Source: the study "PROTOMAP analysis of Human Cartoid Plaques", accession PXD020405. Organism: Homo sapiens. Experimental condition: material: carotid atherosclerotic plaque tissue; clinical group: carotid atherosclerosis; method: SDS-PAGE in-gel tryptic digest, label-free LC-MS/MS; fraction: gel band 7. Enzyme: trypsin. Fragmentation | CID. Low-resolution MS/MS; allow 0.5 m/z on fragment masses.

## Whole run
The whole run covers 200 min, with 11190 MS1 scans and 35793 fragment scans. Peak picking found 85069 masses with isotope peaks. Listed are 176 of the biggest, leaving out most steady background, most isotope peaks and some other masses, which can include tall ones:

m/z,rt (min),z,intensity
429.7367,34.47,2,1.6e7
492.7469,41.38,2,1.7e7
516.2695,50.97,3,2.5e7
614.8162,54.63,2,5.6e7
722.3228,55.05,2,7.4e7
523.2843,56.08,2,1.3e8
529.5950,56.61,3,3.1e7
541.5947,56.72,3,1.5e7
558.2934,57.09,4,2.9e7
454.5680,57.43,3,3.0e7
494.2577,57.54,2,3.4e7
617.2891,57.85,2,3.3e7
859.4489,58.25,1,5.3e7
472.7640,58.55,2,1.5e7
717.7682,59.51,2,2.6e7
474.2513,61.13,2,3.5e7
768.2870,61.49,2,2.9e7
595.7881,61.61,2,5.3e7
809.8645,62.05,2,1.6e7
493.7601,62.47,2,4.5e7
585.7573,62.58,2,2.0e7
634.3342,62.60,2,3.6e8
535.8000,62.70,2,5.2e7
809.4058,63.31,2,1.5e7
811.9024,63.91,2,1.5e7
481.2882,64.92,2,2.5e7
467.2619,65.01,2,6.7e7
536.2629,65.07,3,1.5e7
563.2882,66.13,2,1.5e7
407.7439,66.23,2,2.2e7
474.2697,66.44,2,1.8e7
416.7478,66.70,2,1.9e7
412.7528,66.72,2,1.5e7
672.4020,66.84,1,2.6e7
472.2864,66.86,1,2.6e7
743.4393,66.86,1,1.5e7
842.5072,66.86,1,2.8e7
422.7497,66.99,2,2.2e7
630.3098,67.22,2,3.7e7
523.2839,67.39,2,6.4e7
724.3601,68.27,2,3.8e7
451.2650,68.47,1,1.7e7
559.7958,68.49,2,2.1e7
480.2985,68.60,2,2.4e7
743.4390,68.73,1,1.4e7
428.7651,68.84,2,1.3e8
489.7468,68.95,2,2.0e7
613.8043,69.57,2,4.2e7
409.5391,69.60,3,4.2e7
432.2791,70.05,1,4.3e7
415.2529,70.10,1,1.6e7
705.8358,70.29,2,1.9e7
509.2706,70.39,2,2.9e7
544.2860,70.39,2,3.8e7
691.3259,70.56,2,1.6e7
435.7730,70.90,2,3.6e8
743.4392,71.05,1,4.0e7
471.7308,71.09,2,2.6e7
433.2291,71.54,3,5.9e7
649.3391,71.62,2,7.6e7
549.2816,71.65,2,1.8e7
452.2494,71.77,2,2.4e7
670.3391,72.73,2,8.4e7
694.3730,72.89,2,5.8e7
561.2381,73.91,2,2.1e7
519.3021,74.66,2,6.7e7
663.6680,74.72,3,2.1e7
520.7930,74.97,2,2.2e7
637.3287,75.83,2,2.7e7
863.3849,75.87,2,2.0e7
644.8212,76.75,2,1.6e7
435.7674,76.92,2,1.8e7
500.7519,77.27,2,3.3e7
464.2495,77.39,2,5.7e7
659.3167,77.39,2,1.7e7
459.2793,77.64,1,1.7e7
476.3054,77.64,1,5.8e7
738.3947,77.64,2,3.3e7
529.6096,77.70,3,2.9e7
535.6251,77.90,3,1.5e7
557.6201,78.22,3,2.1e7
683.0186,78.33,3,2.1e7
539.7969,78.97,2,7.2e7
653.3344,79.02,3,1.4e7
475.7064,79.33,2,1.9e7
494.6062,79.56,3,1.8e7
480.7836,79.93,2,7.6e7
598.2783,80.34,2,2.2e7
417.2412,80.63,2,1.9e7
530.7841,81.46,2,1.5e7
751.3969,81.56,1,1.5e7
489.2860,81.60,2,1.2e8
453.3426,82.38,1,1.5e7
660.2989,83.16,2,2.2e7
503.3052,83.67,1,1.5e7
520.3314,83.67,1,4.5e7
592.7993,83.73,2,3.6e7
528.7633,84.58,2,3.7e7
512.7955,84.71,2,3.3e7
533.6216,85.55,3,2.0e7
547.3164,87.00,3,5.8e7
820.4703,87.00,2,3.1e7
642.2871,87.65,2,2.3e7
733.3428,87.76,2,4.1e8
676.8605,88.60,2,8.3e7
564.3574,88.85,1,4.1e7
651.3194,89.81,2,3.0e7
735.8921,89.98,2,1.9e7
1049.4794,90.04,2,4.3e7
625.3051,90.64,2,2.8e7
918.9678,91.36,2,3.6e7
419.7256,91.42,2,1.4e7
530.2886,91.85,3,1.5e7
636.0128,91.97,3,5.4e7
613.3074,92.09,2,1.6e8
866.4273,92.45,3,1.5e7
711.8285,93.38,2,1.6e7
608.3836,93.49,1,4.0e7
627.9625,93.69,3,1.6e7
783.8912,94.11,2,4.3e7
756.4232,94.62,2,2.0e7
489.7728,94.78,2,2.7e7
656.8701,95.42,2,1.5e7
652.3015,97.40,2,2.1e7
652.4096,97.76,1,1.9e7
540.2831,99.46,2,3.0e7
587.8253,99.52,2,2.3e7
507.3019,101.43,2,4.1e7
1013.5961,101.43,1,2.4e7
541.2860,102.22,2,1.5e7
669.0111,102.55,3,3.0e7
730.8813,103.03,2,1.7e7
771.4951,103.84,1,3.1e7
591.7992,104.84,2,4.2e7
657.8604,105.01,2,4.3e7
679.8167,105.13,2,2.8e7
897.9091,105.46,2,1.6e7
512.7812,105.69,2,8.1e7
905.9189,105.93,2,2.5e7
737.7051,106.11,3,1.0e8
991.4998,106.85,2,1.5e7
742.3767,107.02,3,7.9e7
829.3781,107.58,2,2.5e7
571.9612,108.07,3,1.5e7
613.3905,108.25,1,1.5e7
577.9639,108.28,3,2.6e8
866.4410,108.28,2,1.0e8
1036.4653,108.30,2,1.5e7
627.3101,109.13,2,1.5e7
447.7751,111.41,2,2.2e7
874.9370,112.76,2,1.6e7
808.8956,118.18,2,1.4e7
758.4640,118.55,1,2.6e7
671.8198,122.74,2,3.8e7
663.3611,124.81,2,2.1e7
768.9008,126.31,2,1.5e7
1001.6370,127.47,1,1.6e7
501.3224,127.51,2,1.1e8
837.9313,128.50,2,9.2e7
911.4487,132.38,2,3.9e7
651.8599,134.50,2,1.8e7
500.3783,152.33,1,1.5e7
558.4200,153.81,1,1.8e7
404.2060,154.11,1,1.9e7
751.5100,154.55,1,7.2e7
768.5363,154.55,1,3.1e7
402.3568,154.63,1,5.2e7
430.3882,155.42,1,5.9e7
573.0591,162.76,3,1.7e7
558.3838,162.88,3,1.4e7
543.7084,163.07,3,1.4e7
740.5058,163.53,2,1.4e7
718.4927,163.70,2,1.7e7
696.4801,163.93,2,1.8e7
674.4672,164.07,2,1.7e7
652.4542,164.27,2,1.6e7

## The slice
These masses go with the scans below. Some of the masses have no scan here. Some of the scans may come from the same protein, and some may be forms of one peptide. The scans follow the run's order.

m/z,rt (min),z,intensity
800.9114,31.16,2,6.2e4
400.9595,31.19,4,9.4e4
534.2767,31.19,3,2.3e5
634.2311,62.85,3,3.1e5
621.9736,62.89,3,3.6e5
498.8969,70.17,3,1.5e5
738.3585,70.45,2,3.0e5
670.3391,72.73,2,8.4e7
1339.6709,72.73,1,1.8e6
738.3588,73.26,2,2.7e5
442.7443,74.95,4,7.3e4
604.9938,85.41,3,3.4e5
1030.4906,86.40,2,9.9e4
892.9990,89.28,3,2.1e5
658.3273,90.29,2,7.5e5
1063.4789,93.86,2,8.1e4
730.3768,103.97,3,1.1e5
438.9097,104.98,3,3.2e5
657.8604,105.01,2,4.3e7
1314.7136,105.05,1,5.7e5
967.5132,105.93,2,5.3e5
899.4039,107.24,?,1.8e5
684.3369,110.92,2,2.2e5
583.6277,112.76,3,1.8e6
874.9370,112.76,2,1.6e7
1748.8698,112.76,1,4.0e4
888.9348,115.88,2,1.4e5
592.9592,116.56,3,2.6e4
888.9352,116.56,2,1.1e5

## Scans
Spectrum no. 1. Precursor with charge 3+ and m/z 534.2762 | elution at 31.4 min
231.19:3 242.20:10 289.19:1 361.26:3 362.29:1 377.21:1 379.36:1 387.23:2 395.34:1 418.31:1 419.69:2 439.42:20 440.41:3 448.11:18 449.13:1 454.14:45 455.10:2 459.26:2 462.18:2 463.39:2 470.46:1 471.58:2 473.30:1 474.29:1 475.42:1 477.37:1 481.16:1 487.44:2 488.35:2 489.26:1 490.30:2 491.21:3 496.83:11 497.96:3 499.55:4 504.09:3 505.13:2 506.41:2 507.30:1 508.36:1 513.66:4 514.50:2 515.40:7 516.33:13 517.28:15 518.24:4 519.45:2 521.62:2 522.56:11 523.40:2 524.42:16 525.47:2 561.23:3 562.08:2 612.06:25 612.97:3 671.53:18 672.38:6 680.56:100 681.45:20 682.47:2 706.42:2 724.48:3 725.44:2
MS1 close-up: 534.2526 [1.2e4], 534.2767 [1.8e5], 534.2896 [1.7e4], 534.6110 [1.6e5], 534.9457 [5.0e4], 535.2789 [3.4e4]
Assignments: 439.42 y8++, 561.23 y10++, 612.06 y11++, 680.56 y12++, 454.14 y12+++, 242.20 b2, 724.48 b6, 524.42 y5-H2O, 671.53 y12-H2O++, 361.26 b3-H2O, 496.83 y9++ or y13+++, 525.47 y5-H2O M+1, 725.44 b6 M+1
ID: LKHTEN[Deamidated]TFSRPGGR
Confidence in the match: 0.70
Other possibilities: another sequence or form, probability 0.30
From: Caldesmon (CALD1, Q05682), if the peptide is right

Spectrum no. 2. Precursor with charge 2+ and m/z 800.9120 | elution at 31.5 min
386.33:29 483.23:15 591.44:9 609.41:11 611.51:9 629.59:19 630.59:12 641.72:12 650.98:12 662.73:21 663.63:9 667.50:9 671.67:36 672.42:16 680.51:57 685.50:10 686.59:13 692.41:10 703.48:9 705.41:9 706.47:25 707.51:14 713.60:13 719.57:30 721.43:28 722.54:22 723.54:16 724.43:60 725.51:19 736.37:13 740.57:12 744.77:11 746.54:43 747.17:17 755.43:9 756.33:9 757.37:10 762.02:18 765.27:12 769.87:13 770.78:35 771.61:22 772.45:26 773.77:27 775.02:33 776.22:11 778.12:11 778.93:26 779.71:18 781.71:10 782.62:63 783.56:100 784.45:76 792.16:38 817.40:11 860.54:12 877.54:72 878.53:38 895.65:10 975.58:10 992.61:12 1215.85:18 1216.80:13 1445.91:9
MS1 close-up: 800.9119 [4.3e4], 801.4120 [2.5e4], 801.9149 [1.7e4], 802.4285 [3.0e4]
Assignments: 386.33 y4, 629.59 y6, 877.54 y8, 992.61 y9, 680.51 y12++, 609.41 b5, 724.43 b6, 1215.85 b10, 860.54 y8-NH3, 975.58 y9-NH3, 591.44 b5-H2O, 706.47 b6-H2O, 792.16 prec-H2O++, 725.51 b6 M+1, 878.53 y8 M+1, 1216.80 b10 M+1
ID: LKHTEN[Deamidated]TFSRPGGR
Confidence in the match: 0.99
From: Caldesmon (CALD1, Q05682)

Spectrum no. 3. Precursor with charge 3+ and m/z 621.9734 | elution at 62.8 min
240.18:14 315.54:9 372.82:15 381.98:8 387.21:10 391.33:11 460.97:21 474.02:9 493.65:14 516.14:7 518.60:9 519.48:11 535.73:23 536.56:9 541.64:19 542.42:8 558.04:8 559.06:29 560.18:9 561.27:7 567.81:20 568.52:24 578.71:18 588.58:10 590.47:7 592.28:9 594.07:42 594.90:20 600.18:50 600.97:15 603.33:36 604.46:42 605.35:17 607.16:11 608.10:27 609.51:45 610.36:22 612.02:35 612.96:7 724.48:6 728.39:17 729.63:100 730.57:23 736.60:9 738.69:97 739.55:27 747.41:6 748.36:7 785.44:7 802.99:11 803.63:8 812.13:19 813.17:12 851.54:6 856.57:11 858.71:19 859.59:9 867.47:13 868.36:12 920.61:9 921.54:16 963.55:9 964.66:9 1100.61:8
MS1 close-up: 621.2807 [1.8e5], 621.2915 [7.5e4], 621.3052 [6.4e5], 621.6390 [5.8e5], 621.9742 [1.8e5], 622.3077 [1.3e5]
Assignments: 391.33 y3, 519.48 y4, 381.98 y6++, 567.81 y10++, 738.69 y13++, 609.51 b11++, 240.18 b2-H2O, 600.18 b11-H2O++, 728.39 b13-H2O++
ID: Q[Deamidated]KMPEDGLSDDKKPFK
Confidence in the match: 0.75
Other possibilities: QKMPEDGLSDDKKPFK as its M+1 isotope, probability 0.15
From: Caldesmon (CALD1, Q05682)

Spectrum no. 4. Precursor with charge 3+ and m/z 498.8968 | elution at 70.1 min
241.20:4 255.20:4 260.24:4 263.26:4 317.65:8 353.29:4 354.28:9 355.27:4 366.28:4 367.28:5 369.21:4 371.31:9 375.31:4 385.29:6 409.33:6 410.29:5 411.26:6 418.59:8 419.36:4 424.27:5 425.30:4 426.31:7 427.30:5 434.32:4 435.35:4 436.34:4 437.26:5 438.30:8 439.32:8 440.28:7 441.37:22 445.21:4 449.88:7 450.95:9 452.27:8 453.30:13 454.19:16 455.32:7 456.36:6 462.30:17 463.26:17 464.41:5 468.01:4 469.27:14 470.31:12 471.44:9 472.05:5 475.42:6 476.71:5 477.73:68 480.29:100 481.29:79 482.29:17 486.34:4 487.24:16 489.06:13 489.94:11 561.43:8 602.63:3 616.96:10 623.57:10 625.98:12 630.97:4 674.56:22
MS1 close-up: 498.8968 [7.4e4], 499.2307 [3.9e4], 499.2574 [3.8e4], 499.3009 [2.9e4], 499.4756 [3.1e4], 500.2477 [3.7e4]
Assignments: 263.26 y2, 625.98 y11++, 674.56 y12++, 489.06 b4 or b9++, 616.96 b11++ or y11-H2O++
ID: M[Oxidation]PEDGLSDDKKPF
Confidence in the match: 0.90
From: Caldesmon (CALD1, Q05682)

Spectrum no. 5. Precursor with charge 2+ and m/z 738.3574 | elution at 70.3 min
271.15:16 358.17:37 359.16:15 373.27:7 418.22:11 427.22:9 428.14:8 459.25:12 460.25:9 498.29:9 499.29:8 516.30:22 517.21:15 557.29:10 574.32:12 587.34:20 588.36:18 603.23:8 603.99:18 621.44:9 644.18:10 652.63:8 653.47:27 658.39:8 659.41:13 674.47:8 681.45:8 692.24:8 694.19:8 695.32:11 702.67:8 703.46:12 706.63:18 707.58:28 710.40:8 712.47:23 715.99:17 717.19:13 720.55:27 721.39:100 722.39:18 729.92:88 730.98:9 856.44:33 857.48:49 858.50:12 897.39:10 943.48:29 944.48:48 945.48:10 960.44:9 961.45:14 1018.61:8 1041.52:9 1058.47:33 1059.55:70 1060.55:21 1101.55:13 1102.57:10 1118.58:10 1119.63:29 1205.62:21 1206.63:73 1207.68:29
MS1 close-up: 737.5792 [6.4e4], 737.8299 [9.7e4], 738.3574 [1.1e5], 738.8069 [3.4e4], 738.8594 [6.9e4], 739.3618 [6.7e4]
Assignments: 358.17 y3, 459.25 y4, 516.30 y5, 587.34 y6, 658.39 y7, 856.44 y9, 943.48 y10, 1058.47 y11, 1205.62 y12, 271.15 b3, 418.22 b4, 960.44 b10, 1118.58 b12, 498.29 y5-H2O, 1041.52 y11-NH3, 603.23 b6-NH3, 1101.55 b12-NH3, 1102.57 b12-NH3 M+1
ID: GNVFS[Formyl]SPTAAGTPNK
Confidence in the match: 0.75
Other possibilities: GNVFSS[Formyl]PTAAGTPNK, probability 0.10
From: Caldesmon (CALD1, Q05682)

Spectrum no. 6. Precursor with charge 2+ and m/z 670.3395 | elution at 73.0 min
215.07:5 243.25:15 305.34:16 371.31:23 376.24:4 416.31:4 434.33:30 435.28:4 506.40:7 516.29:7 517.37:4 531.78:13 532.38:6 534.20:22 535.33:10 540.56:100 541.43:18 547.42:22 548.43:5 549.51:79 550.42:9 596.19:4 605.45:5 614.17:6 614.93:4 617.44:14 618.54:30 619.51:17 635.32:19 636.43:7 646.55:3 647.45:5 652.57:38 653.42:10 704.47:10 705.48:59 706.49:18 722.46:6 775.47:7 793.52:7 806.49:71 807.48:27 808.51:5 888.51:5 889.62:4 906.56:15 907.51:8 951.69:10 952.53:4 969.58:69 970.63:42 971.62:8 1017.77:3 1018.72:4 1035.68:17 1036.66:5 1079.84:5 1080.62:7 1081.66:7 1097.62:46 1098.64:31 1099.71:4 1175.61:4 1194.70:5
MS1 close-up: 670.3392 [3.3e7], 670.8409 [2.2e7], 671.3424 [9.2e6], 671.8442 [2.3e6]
Assignments: 305.34 y3, 434.33 y4, 547.42 y5, 618.54 y6, 705.48 y7, 806.49 y8, 969.58 y9, 1097.62 y10, 549.51 y10++, 243.25 b2, 371.31 b3, 635.32 b5, 722.46 b6, 793.52 b7, 906.56 b8, 1035.68 b9, 416.31 y4-H2O, 1080.62 y10-NH3, 540.56 y10-H2O++, 516.29 b4-H2O, 617.44 b5-H2O, 704.47 b6-H2O, 775.47 b7-H2O, 888.51 b8-H2O, 1175.61 b11-H2O, 506.40 a4, 435.28 y4 M+1, 548.43 y5 M+1, 636.43 b5 M+1, 706.49 y7 M+1, 807.48 y8 M+1, 907.51 b8 M+1, 970.63 y9 M+1, 1036.66 b9 M+1, 1098.64 y10 M+1
ID: LEQYTSAIEGTK
Confidence in the match: 0.99
From: Caldesmon (CALD1, Q05682)

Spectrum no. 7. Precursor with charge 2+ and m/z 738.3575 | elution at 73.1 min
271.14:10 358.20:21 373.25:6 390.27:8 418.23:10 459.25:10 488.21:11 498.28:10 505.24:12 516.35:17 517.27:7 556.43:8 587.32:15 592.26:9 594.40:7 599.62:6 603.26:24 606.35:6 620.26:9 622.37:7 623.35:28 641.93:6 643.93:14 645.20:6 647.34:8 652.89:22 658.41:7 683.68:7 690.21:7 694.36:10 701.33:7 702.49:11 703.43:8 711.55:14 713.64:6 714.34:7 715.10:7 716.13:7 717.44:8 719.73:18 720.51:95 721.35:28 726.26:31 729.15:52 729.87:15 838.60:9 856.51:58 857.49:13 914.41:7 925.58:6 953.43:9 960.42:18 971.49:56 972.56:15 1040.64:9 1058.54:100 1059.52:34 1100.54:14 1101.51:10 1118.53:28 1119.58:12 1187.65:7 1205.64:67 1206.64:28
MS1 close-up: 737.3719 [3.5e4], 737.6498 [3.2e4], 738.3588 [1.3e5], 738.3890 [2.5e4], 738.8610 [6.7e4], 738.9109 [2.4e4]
Assignments: 358.20 y3, 459.25 y4, 516.35 y5, 587.32 y6, 658.41 y7, 856.51 y9, 971.49 y10, 1058.54 y11, 1205.64 y12, 652.89 y13++, 271.14 b3, 418.23 b4, 505.24 b5, 620.26 b6, 717.44 b7, 960.42 b10, 1118.53 b12, 498.28 y5-H2O, 594.40 y12-H2O++, 488.21 b5-NH3, 603.26 b6-NH3, 1100.54 b12-H2O, 390.27 a4, 592.26 a6, 729.15 prec-H2O++, 517.27 y5 M+1, 857.49 y9 M+1, 972.56 y10 M+1, 1059.52 y11 M+1, 1119.58 b12 M+1, 1206.64 y12 M+1
ID: GNVFSS[Formyl]PTAAGTPNK
Confidence in the match: 0.90
From: Caldesmon (CALD1, Q05682)

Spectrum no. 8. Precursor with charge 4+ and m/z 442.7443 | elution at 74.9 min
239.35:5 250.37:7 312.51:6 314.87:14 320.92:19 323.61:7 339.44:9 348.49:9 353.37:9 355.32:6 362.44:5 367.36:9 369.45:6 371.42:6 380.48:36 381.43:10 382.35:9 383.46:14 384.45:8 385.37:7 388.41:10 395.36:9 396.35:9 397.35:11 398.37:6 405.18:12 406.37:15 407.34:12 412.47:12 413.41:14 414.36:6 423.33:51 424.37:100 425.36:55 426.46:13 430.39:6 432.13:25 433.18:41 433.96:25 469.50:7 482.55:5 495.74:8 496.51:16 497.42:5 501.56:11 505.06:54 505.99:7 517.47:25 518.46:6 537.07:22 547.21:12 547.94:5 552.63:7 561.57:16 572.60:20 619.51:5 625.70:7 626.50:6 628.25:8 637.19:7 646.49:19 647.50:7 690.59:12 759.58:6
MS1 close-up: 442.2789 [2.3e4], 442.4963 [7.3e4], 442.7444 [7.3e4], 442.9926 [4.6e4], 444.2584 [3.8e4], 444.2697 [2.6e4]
Assignments: 388.41 y3, 517.47 y4, 646.49 y5, 759.58 y6, 380.48 y6++, 501.56 y8++, 537.07 y9++, 572.60 y10++, 637.19 y11++, 496.51 b4 or b9-H2O++, 518.46 y4 M+1, 647.50 y5 M+1
ID: [Gln->pyro-Glu]-QKQQEAALELEELKK
Confidence in the match: 0.90
From: Caldesmon (CALD1, Q05682)

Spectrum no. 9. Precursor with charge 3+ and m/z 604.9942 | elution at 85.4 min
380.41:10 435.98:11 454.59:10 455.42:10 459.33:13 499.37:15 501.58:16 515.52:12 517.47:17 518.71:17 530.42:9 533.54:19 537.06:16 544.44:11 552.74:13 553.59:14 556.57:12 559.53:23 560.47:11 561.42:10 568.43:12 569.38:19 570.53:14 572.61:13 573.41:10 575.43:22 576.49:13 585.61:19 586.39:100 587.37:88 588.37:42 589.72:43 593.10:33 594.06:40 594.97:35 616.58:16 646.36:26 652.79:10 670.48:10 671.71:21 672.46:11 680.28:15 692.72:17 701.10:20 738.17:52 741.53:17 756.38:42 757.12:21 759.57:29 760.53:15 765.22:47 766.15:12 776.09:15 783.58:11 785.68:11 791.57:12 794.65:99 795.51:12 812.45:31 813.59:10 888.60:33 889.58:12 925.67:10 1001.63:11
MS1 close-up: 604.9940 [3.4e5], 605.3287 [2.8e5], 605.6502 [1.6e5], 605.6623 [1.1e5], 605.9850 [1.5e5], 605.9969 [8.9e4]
Against scan 8, the neutral mass is about 45.01 Da heavier. Recurring here: scan 8's y4, y6, y8++, y9++ and y10++.
Assignments: 517.47 y4, 759.57 y6, 888.60 y7, 1001.63 y8, 501.58 y8++, 537.06 y9++, 572.61 y10++, 701.10 y12++, 765.22 y13++, 670.48 b5, 812.45 b7, 499.37 y4-H2O, 741.53 b6 or y6-H2O, 760.53 y6 M+1, 813.59 b7 M+1, 889.58 y7 M+1
ID: [Formyl]-QKQQEAALELEELKK
Confidence in the match: 0.75
Other possibilities: QK[Formyl]QQEAALELEELKK, probability 0.10
From: Caldesmon (CALD1, Q05682)

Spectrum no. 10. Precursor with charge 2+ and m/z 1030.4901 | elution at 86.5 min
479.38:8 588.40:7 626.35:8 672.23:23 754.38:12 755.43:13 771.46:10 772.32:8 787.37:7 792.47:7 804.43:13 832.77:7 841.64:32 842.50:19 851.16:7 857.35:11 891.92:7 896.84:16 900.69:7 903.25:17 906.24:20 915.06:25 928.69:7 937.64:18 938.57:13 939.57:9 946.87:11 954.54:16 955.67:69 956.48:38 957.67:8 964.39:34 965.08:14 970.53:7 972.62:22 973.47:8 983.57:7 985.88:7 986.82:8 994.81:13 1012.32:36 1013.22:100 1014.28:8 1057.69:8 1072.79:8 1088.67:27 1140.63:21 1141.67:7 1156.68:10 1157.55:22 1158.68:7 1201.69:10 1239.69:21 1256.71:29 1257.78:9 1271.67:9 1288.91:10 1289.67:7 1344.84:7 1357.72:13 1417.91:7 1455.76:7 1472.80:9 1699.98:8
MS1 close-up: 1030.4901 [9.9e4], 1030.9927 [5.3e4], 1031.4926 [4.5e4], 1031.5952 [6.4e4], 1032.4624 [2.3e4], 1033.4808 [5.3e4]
Assignments: 588.40 y5, 804.43 y7, 903.25 y8, 1088.67 y10, 1201.69 y11, 1288.91 y12, 1417.91 y13, 972.62 b8, 1157.55 b10, 1256.71 b11, 1357.72 b12, 1472.80 b13, 1699.98 b15, 915.06 b16++, 964.39 b17++, 787.37 y7-NH3, 1271.67 y12-NH3, 626.35 b5-NH3, 754.38 b6-H2O, 755.43 b6-NH3, 954.54 b8-H2O, 1140.63 b10-NH3, 1239.69 b11-NH3, 1455.76 b13-NH3, 841.64 b15-H2O++ or b7-H2O, 955.67 b8-NH3 or b17-H2O++, 973.47 b8 M+1, 1141.67 b10-NH3 M+1, 1158.68 b10 M+1, 1257.78 b11 M+1
ID: QKQEEESLGQVTDQVEVN
Confidence in the match: 0.99
From: Caldesmon (CALD1, Q05682)

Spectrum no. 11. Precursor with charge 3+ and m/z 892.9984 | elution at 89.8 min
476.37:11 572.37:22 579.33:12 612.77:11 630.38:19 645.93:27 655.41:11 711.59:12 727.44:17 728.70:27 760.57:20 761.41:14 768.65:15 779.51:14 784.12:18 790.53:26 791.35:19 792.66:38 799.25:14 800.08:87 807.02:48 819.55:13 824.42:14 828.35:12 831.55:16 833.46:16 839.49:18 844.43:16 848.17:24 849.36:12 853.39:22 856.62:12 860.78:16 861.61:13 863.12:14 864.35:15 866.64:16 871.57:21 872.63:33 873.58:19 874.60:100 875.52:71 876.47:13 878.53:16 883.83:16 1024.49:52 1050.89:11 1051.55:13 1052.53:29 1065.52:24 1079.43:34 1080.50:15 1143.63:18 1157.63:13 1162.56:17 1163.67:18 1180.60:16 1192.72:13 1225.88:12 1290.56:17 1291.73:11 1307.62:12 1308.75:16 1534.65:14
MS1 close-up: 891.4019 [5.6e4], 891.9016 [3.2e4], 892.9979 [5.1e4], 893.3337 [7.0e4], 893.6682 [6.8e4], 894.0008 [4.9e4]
Assignments: no assignments
ID: none found

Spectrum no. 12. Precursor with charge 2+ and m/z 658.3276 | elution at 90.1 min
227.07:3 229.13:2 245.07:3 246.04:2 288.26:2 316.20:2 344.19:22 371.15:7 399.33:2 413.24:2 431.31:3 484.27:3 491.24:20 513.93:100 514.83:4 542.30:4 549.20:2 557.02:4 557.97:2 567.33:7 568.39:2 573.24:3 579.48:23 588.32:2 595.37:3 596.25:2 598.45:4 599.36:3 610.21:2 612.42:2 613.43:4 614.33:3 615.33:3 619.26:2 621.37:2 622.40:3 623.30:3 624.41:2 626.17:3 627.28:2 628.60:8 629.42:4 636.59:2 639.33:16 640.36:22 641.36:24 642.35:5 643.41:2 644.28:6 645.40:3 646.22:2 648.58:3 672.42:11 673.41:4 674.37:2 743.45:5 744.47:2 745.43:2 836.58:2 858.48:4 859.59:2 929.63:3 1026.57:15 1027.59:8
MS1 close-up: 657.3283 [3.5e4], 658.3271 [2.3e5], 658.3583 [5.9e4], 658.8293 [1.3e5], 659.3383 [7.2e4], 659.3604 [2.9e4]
Assignments: 288.26 y2, 672.42 y5, 743.45 y6, 858.48 y7, 929.63 y8, 1026.57 y9, 513.93 y9++, 579.48 y10++, 573.24 b6, 644.28 b7, 645.40 b7 M+1, 673.41 y5 M+1, 744.47 y6 M+1, 859.59 y7 M+1, 1027.59 y9 M+1
ID: SAMPADAPLC[Propionamide]LR
Confidence in the match: 0.75
Other possibilities: another sequence or form, probability 0.25
From: Fibromodulin (FMOD, Q06828), if the peptide is right

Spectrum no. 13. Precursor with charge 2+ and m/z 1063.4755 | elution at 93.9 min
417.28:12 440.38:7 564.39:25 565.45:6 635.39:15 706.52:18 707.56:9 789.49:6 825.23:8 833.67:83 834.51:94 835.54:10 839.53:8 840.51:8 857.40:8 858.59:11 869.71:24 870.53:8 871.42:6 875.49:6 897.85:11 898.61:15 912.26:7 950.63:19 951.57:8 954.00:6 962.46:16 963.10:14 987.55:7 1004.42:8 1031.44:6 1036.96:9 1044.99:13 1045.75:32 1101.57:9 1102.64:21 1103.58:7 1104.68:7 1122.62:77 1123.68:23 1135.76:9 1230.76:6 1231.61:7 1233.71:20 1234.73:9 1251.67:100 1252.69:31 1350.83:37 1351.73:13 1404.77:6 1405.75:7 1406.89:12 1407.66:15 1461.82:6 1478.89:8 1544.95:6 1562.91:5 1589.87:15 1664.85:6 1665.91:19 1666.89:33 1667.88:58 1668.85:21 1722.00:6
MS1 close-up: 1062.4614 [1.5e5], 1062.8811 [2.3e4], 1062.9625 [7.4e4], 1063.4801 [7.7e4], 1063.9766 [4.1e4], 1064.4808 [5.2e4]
Assignments: 417.28 y3, 564.39 y4, 635.39 y5, 706.52 y6, 835.54 y7, 950.63 y8, 1122.62 y10, 1251.67 y11, 1350.83 y12, 1478.89 y13, 962.46 y17++, 875.49 b8, 1233.71 y11-H2O, 1461.82 y13-NH3, 857.40 b8-H2O, 858.59 b8-NH3, 987.55 b9-NH3, 565.45 y4 M+1, 707.56 y6 M+1, 951.57 y8 M+1, 1123.68 y10 M+1, 1234.73 y11-H2O M+1, 1252.69 y11 M+1, 1351.73 y12 M+1
ID: TTT[Formyl]TNTQVEGDDEAAFLER
Confidence in the match: 0.35
Other possibilities: TTTTNT[Formyl]QVEGDDEAAFLER, probability 0.20; TTTT[Formyl]NTQVEGDDEAAFLER, probability 0.10; [Formyl]-TTTTNTQVEGDDEAAFLER, probability 0.10; another sequence or form, probability 0.25
From: Caldesmon (CALD1, Q05682), if the peptide is right

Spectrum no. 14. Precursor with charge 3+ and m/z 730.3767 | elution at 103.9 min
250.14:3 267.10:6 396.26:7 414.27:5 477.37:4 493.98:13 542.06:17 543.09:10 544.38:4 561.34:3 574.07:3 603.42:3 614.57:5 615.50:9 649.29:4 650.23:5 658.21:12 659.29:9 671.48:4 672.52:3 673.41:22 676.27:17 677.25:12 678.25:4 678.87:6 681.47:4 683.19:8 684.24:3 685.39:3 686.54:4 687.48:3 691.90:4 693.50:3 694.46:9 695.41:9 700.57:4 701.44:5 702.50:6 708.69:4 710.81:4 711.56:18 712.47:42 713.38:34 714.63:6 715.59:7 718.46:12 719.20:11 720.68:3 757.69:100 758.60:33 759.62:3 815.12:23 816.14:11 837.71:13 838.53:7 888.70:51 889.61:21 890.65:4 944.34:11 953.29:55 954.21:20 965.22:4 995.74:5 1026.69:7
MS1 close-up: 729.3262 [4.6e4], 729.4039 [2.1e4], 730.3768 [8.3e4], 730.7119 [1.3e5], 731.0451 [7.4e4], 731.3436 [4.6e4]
Assignments: 715.59 y6, 493.98 y9++, 757.69 y14++, 815.12 y15++, 888.70 y16++, 953.29 y17++, 414.27 b3, 561.34 b4, 676.27 b5, 681.47 b12++, 267.10 b2-H2O, 658.21 b5-H2O or y12++
ID: [Formyl]-QKEFDPTITDASLSLPSRR
Confidence in the match: 0.75
Other possibilities: QK[Formyl]EFDPTITDASLSLPSRR, probability 0.10; another sequence or form, probability 0.15
From: Caldesmon (CALD1, Q05682)

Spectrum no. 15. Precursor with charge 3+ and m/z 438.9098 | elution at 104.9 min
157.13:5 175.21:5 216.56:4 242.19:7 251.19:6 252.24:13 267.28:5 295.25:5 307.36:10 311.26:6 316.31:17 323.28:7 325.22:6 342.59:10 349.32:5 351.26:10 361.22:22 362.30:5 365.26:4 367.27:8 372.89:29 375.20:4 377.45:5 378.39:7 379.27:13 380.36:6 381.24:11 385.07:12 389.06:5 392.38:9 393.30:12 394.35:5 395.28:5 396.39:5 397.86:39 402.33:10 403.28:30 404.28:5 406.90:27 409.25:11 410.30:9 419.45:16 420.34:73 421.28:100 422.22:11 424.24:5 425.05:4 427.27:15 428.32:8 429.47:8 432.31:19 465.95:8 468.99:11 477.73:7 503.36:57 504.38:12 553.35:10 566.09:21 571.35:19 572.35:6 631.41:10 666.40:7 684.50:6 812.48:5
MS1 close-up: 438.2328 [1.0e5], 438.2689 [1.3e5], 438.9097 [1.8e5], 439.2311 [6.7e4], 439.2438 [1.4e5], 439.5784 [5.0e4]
Assignments: 175.21 y1, 361.22 y2, 432.31 y3, 503.36 y4, 252.24 y4++, 631.41 y5, 316.31 y5++, 372.89 y6++, 465.95 y8++, 566.09 y10++, 571.35 b6, 684.50 b7, 812.48 b8, 406.90 b8++, 367.27 b4-H2O, 553.35 b6-H2O, 666.40 b7-H2O, 397.86 b8-H2O++, 468.99 b10-H2O++, 362.30 y2 M+1, 504.38 y4 M+1, 572.35 b6 M+1
ID: LATVGELQAAWR
Confidence in the match: 0.99
From: Versican core protein (VCAN, P13611)

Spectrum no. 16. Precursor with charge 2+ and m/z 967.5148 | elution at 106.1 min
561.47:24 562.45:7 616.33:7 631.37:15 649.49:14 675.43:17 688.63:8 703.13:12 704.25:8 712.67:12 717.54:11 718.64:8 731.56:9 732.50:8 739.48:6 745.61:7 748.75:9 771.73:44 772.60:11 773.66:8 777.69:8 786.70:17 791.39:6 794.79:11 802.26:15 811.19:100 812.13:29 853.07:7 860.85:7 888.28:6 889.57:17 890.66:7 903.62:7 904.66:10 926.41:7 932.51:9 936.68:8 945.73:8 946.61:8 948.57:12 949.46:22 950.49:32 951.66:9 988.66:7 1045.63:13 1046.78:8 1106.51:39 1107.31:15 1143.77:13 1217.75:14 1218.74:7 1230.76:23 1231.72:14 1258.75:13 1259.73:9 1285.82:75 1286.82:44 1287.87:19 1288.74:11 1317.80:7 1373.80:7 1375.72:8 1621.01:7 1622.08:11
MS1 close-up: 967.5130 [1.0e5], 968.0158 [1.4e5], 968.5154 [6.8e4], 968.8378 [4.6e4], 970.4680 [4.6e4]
Assignments: no assignments
ID: no peptide assigned

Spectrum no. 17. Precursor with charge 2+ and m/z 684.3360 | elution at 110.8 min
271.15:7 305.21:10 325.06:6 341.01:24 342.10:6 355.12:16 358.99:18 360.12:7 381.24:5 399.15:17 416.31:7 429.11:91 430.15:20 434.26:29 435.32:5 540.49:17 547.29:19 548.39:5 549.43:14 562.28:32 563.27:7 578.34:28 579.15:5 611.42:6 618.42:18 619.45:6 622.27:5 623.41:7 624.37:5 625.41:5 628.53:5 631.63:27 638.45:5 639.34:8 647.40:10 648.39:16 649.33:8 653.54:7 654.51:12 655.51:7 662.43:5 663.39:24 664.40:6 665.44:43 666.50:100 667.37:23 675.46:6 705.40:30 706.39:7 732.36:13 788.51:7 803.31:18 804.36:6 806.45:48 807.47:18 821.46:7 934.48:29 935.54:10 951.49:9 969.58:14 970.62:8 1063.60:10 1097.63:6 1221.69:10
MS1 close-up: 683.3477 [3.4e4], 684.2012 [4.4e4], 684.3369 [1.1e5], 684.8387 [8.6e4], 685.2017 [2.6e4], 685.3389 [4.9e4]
Compared with scan 6, this peptide measures about 27.99 Da heavier. Shared peaks include scan 6's y4, y5, y6, y7, y8, y9, y10 and y10++. Shifted by that mass: that scan's b2 to 271.15, b3 to 399.15, b5 to 663.39, b7 to 821.46, b8 to 934.48.
Assignments: 305.21 y3, 434.26 y4, 547.29 y5, 618.42 y6, 705.40 y7, 806.45 y8, 969.58 y9, 1097.63 y10, 549.43 y10++, 271.15 b2, 399.15 b3, 562.28 b4, 663.39 b5, 821.46 b7, 934.48 b8, 1063.60 b9, 1221.69 b11, 416.31 y4-H2O, 788.51 y8-H2O, 951.49 y9-H2O, 540.49 y10-H2O++, 381.24 b3-H2O, 732.36 b6-H2O, 803.31 b7-H2O, 675.46 prec-H2O++, 435.32 y4 M+1, 548.39 y5 M+1, 563.27 b4 M+1, 619.45 y6 M+1, 664.40 b5 M+1, 706.39 y7 M+1, 807.47 y8 M+1, 935.54 b8 M+1, 970.62 y9 M+1
ID: [Formyl]-LEQYTSAIEGTK
Confidence in the match: 0.85
Other possibilities: another sequence or form, probability 0.15
From: Caldesmon (CALD1, Q05682)

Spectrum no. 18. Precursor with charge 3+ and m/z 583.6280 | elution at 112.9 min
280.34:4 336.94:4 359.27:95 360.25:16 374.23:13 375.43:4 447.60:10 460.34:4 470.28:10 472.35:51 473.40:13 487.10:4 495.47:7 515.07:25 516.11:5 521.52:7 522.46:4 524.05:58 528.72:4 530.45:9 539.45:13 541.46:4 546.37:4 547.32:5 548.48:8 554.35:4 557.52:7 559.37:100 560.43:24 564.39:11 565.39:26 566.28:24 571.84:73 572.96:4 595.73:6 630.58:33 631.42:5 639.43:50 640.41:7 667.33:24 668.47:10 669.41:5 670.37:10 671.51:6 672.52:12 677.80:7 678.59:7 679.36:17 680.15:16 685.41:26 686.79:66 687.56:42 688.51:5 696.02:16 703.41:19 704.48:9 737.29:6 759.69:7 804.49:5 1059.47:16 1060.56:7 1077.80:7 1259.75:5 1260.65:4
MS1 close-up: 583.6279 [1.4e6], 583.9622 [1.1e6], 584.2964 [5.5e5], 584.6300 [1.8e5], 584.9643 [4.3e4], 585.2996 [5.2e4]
Assignments: 359.27 y3, 472.35 y4, 559.37 y5, 280.34 y5++, 672.52 y6, 336.94 y6++, 524.05 y10++, 679.36 y13++, 703.41 b6, 804.49 b7, 460.34 b8++, 539.45 b10++, 639.43 b12++, 696.02 b13++, 541.46 y5-H2O, 515.07 y10-H2O++, 670.37 y13-H2O++, 374.23 b3-H2O, 685.41 b6-H2O, 1059.47 b10-H2O, 530.45 b10-H2O++, 686.79 b13-H2O++, 630.58 b12-H2O++ or y12++, 360.25 y3 M+1, 560.43 y5 M+1, 704.48 b6 M+1, 1060.56 b10-H2O M+1
ID: EFDPTITDASLSLPSR
Confidence in the match: 0.99
From: Caldesmon (CALD1, Q05682)

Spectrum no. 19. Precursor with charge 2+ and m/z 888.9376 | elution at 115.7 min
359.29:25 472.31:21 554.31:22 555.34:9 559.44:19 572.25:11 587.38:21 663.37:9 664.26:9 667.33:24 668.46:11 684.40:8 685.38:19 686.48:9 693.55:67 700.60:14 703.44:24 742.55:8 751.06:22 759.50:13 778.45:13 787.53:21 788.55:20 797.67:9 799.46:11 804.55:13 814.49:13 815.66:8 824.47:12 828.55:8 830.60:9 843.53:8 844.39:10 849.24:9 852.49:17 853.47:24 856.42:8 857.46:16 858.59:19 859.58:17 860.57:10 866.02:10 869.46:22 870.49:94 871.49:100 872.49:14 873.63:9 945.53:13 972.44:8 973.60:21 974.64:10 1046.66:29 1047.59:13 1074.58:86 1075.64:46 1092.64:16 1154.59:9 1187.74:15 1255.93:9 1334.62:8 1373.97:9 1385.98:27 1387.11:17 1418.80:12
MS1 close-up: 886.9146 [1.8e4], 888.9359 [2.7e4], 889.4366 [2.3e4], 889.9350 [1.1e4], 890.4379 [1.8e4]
Against scan 18, the neutral mass is about 28.00 Da heavier. Recurring here: that scan's b6, b7, y3 and y4. Moved by the same mass, divided by the ion's charge: that scan's y5 to 587.38, y6 to 700.60, y13++ to 693.55.
Assignments: 359.29 y3, 472.31 y4, 587.38 y5, 700.60 y6, 787.53 y7, 858.59 y8, 973.60 y9, 1074.58 y10, 1187.74 y11, 693.55 y13++, 751.06 y14++, 824.47 y15++, 703.44 b6, 804.55 b7, 1418.80 b13, 572.25 b5-H2O, 685.38 b6-H2O, 972.44 b9-H2O, 686.48 b6-H2O M+1, 974.64 y9 M+1, 1075.64 y10 M+1
ID: EFDPTITDASLS[Formyl]LPSR
Confidence in the match: 0.80
Other possibilities: EFDPTITDAS[Formyl]LSLPSR, probability 0.05; another sequence or form, probability 0.15
From: Caldesmon (CALD1, Q05682)

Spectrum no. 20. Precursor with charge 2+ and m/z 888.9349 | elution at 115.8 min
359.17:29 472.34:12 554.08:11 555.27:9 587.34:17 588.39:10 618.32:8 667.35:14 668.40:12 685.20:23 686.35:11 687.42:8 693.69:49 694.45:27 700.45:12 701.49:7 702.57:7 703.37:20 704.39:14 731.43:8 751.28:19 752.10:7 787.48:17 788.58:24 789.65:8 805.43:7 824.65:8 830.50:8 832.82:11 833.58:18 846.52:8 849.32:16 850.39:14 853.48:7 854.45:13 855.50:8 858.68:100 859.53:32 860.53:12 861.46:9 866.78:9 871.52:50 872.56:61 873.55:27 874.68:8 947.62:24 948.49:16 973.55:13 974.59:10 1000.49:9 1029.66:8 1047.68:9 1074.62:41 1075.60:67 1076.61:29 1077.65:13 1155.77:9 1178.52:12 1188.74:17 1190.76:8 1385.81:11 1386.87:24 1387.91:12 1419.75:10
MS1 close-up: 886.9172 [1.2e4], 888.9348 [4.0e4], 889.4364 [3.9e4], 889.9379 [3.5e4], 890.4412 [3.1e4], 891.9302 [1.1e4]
Against scan 18, the neutral mass is about 27.99 Da heavier. Recurring here: that scan's b6, y3 and y4. Moved by the same mass, divided by the ion's charge: that scan's y5 to 587.34, y6 to 700.45, y13++ to 693.69.
Assignments: 359.17 y3, 472.34 y4, 587.34 y5, 700.45 y6, 787.48 y7, 858.68 y8, 973.55 y9, 1074.62 y10, 1385.81 y13, 693.69 y13++, 824.65 y15++, 703.37 b6, 1190.76 b11, 701.49 y6 M+1, 859.53 y8 M+1, 974.59 y9 M+1
ID: EFDPTITDASLS[Formyl]LPSR
Confidence in the match: 0.90
From: Caldesmon (CALD1, Q05682)

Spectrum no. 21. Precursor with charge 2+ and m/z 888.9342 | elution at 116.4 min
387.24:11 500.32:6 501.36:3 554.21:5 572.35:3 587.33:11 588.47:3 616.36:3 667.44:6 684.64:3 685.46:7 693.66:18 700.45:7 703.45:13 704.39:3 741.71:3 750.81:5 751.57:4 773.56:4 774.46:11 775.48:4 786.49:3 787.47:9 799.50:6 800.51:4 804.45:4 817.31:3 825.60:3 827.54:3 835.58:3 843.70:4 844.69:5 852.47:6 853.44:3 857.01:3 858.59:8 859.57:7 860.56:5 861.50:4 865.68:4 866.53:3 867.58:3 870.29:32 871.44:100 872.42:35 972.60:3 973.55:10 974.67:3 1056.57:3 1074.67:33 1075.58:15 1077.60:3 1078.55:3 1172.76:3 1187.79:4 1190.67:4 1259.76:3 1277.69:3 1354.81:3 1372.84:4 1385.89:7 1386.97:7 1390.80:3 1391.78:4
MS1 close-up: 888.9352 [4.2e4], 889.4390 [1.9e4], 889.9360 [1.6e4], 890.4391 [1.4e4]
The same precursor as scan 20. A modification may sit on another residue here, which would move the fragments between the two sites. Recurring here: that scan's y5, y6, y7, y8, y9, y10, y13 and y13++.
Assignments: 387.24 y3, 500.32 y4, 587.33 y5, 700.45 y6, 787.47 y7, 858.59 y8, 973.55 y9, 1074.67 y10, 1187.79 y11, 1385.89 y13, 693.66 y13++, 703.45 b6, 804.45 b7, 1077.60 b10, 1190.67 b11, 1277.69 b12, 1390.80 b13, 1056.57 y10-H2O, 572.35 b5-H2O, 685.46 b6-H2O, 786.49 b7-H2O, 588.47 y5 M+1, 704.39 b6 M+1, 974.67 y9 M+1, 1075.58 y10 M+1, 1386.97 y13 M+1, 1391.78 b13 M+1
ID: EFDPTITDASLSLPS[Formyl]R
Confidence in the match: 0.85
Other possibilities: another sequence or form, probability 0.15
From: Caldesmon (CALD1, Q05682)

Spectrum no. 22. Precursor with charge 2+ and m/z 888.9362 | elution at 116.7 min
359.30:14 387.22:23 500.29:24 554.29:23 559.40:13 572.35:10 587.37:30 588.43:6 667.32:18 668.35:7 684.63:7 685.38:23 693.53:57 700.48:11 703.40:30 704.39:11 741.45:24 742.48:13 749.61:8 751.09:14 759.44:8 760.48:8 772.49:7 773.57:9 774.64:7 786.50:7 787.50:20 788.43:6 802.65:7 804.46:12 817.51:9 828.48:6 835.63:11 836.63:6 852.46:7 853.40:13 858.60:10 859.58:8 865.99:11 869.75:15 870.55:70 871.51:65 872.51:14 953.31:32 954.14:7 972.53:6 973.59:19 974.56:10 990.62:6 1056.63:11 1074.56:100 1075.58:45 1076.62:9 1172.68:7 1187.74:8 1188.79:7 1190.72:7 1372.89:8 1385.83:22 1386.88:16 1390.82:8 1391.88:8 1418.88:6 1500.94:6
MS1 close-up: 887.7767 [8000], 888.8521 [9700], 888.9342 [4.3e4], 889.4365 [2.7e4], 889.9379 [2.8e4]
The same precursor as scan 20. A modification may sit on another residue here, which would move the fragments between the two sites. The peaks in common include scan 20's y5, y6, y7, y8, y9, y10, y13 and y13++.
Assignments: 387.22 y3, 500.29 y4, 587.37 y5, 700.48 y6, 787.50 y7, 858.60 y8, 973.59 y9, 1074.56 y10, 1187.74 y11, 1385.83 y13, 693.53 y13++, 1500.94 y14, 751.09 y14++, 703.40 b6, 804.46 b7, 990.62 b9, 1190.72 b11, 1390.82 b13, 1056.63 y10-H2O, 572.35 b5-H2O, 685.38 b6-H2O, 786.50 b7-H2O, 972.53 b9-H2O, 1172.68 b11-H2O, 588.43 y5 M+1, 704.39 b6 M+1, 788.43 y7 M+1, 974.56 y9 M+1, 1075.58 y10 M+1, 1188.79 y11 M+1, 1386.88 y13 M+1, 1391.88 b13 M+1
ID: EFDPTITDASLSLPS[Formyl]R
Confidence in the match: 0.85
Other possibilities: another sequence or form, probability 0.15
From: Caldesmon (CALD1, Q05682)

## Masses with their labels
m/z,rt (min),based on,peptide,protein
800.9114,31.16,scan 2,LKHTEN[Deamidated]TFSRPGGR,CALD1
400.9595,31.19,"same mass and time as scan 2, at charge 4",LKHTEN[Deamidated]TFSRPGGR,CALD1
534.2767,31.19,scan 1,LKHTEN[Deamidated]TFSRPGGR (uncertain),"CALD1, if the peptide is right"
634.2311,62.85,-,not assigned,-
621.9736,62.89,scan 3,Q[Deamidated]KMPEDGLSDDKKPFK (uncertain),CALD1
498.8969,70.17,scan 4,M[Oxidation]PEDGLSDDKKPF,CALD1
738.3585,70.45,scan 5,GNVFS[Formyl]SPTAAGTPNK (site uncertain),CALD1
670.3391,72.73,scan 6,LEQYTSAIEGTK,CALD1
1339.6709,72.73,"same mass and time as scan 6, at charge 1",LEQYTSAIEGTK,CALD1
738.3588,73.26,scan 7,GNVFSS[Formyl]PTAAGTPNK,CALD1
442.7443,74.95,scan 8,[Gln->pyro-Glu]-QKQQEAALELEELKK,CALD1
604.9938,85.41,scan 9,[Formyl]-QKQQEAALELEELKK (site uncertain),CALD1
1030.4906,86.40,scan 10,QKQEEESLGQVTDQVEVN,CALD1
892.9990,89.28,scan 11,not assigned,-
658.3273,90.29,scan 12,SAMPADAPLC[Propionamide]LR (uncertain),"FMOD, if the peptide is right"
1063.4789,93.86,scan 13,TTT[Formyl]TNTQVEGDDEAAFLER (only a guess),"CALD1, if the peptide is right"
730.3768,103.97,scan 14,[Formyl]-QKEFDPTITDASLSLPSRR (site uncertain),CALD1
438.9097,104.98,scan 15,LATVGELQAAWR,VCAN
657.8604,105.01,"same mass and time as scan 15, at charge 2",LATVGELQAAWR,VCAN
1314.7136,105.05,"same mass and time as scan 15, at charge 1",LATVGELQAAWR,VCAN
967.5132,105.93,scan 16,not assigned,-
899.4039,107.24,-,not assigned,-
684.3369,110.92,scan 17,[Formyl]-LEQYTSAIEGTK,CALD1
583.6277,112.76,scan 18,EFDPTITDASLSLPSR,CALD1
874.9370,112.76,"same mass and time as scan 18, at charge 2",EFDPTITDASLSLPSR,CALD1
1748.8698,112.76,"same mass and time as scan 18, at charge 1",EFDPTITDASLSLPSR,CALD1
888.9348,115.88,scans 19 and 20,EFDPTITDASLS[Formyl]LPSR,CALD1
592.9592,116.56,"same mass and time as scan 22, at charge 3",EFDPTITDASLSLPS[Formyl]R,CALD1
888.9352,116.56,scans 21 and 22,EFDPTITDASLSLPS[Formyl]R,CALD1

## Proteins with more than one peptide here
- Scans 2, 3, 4, 5, 6, 7, 8, 9, 10, 14, 17, 18, 19, 20, 21 and 22: 9 peptides of Caldesmon (CALD1, Q05682). These scans cover residues 52-69, 118-136, 503-516, 556-570, 620-635, 679-690 and 719-733 of its 793 residues. Scans 1 and 13 may belong here too.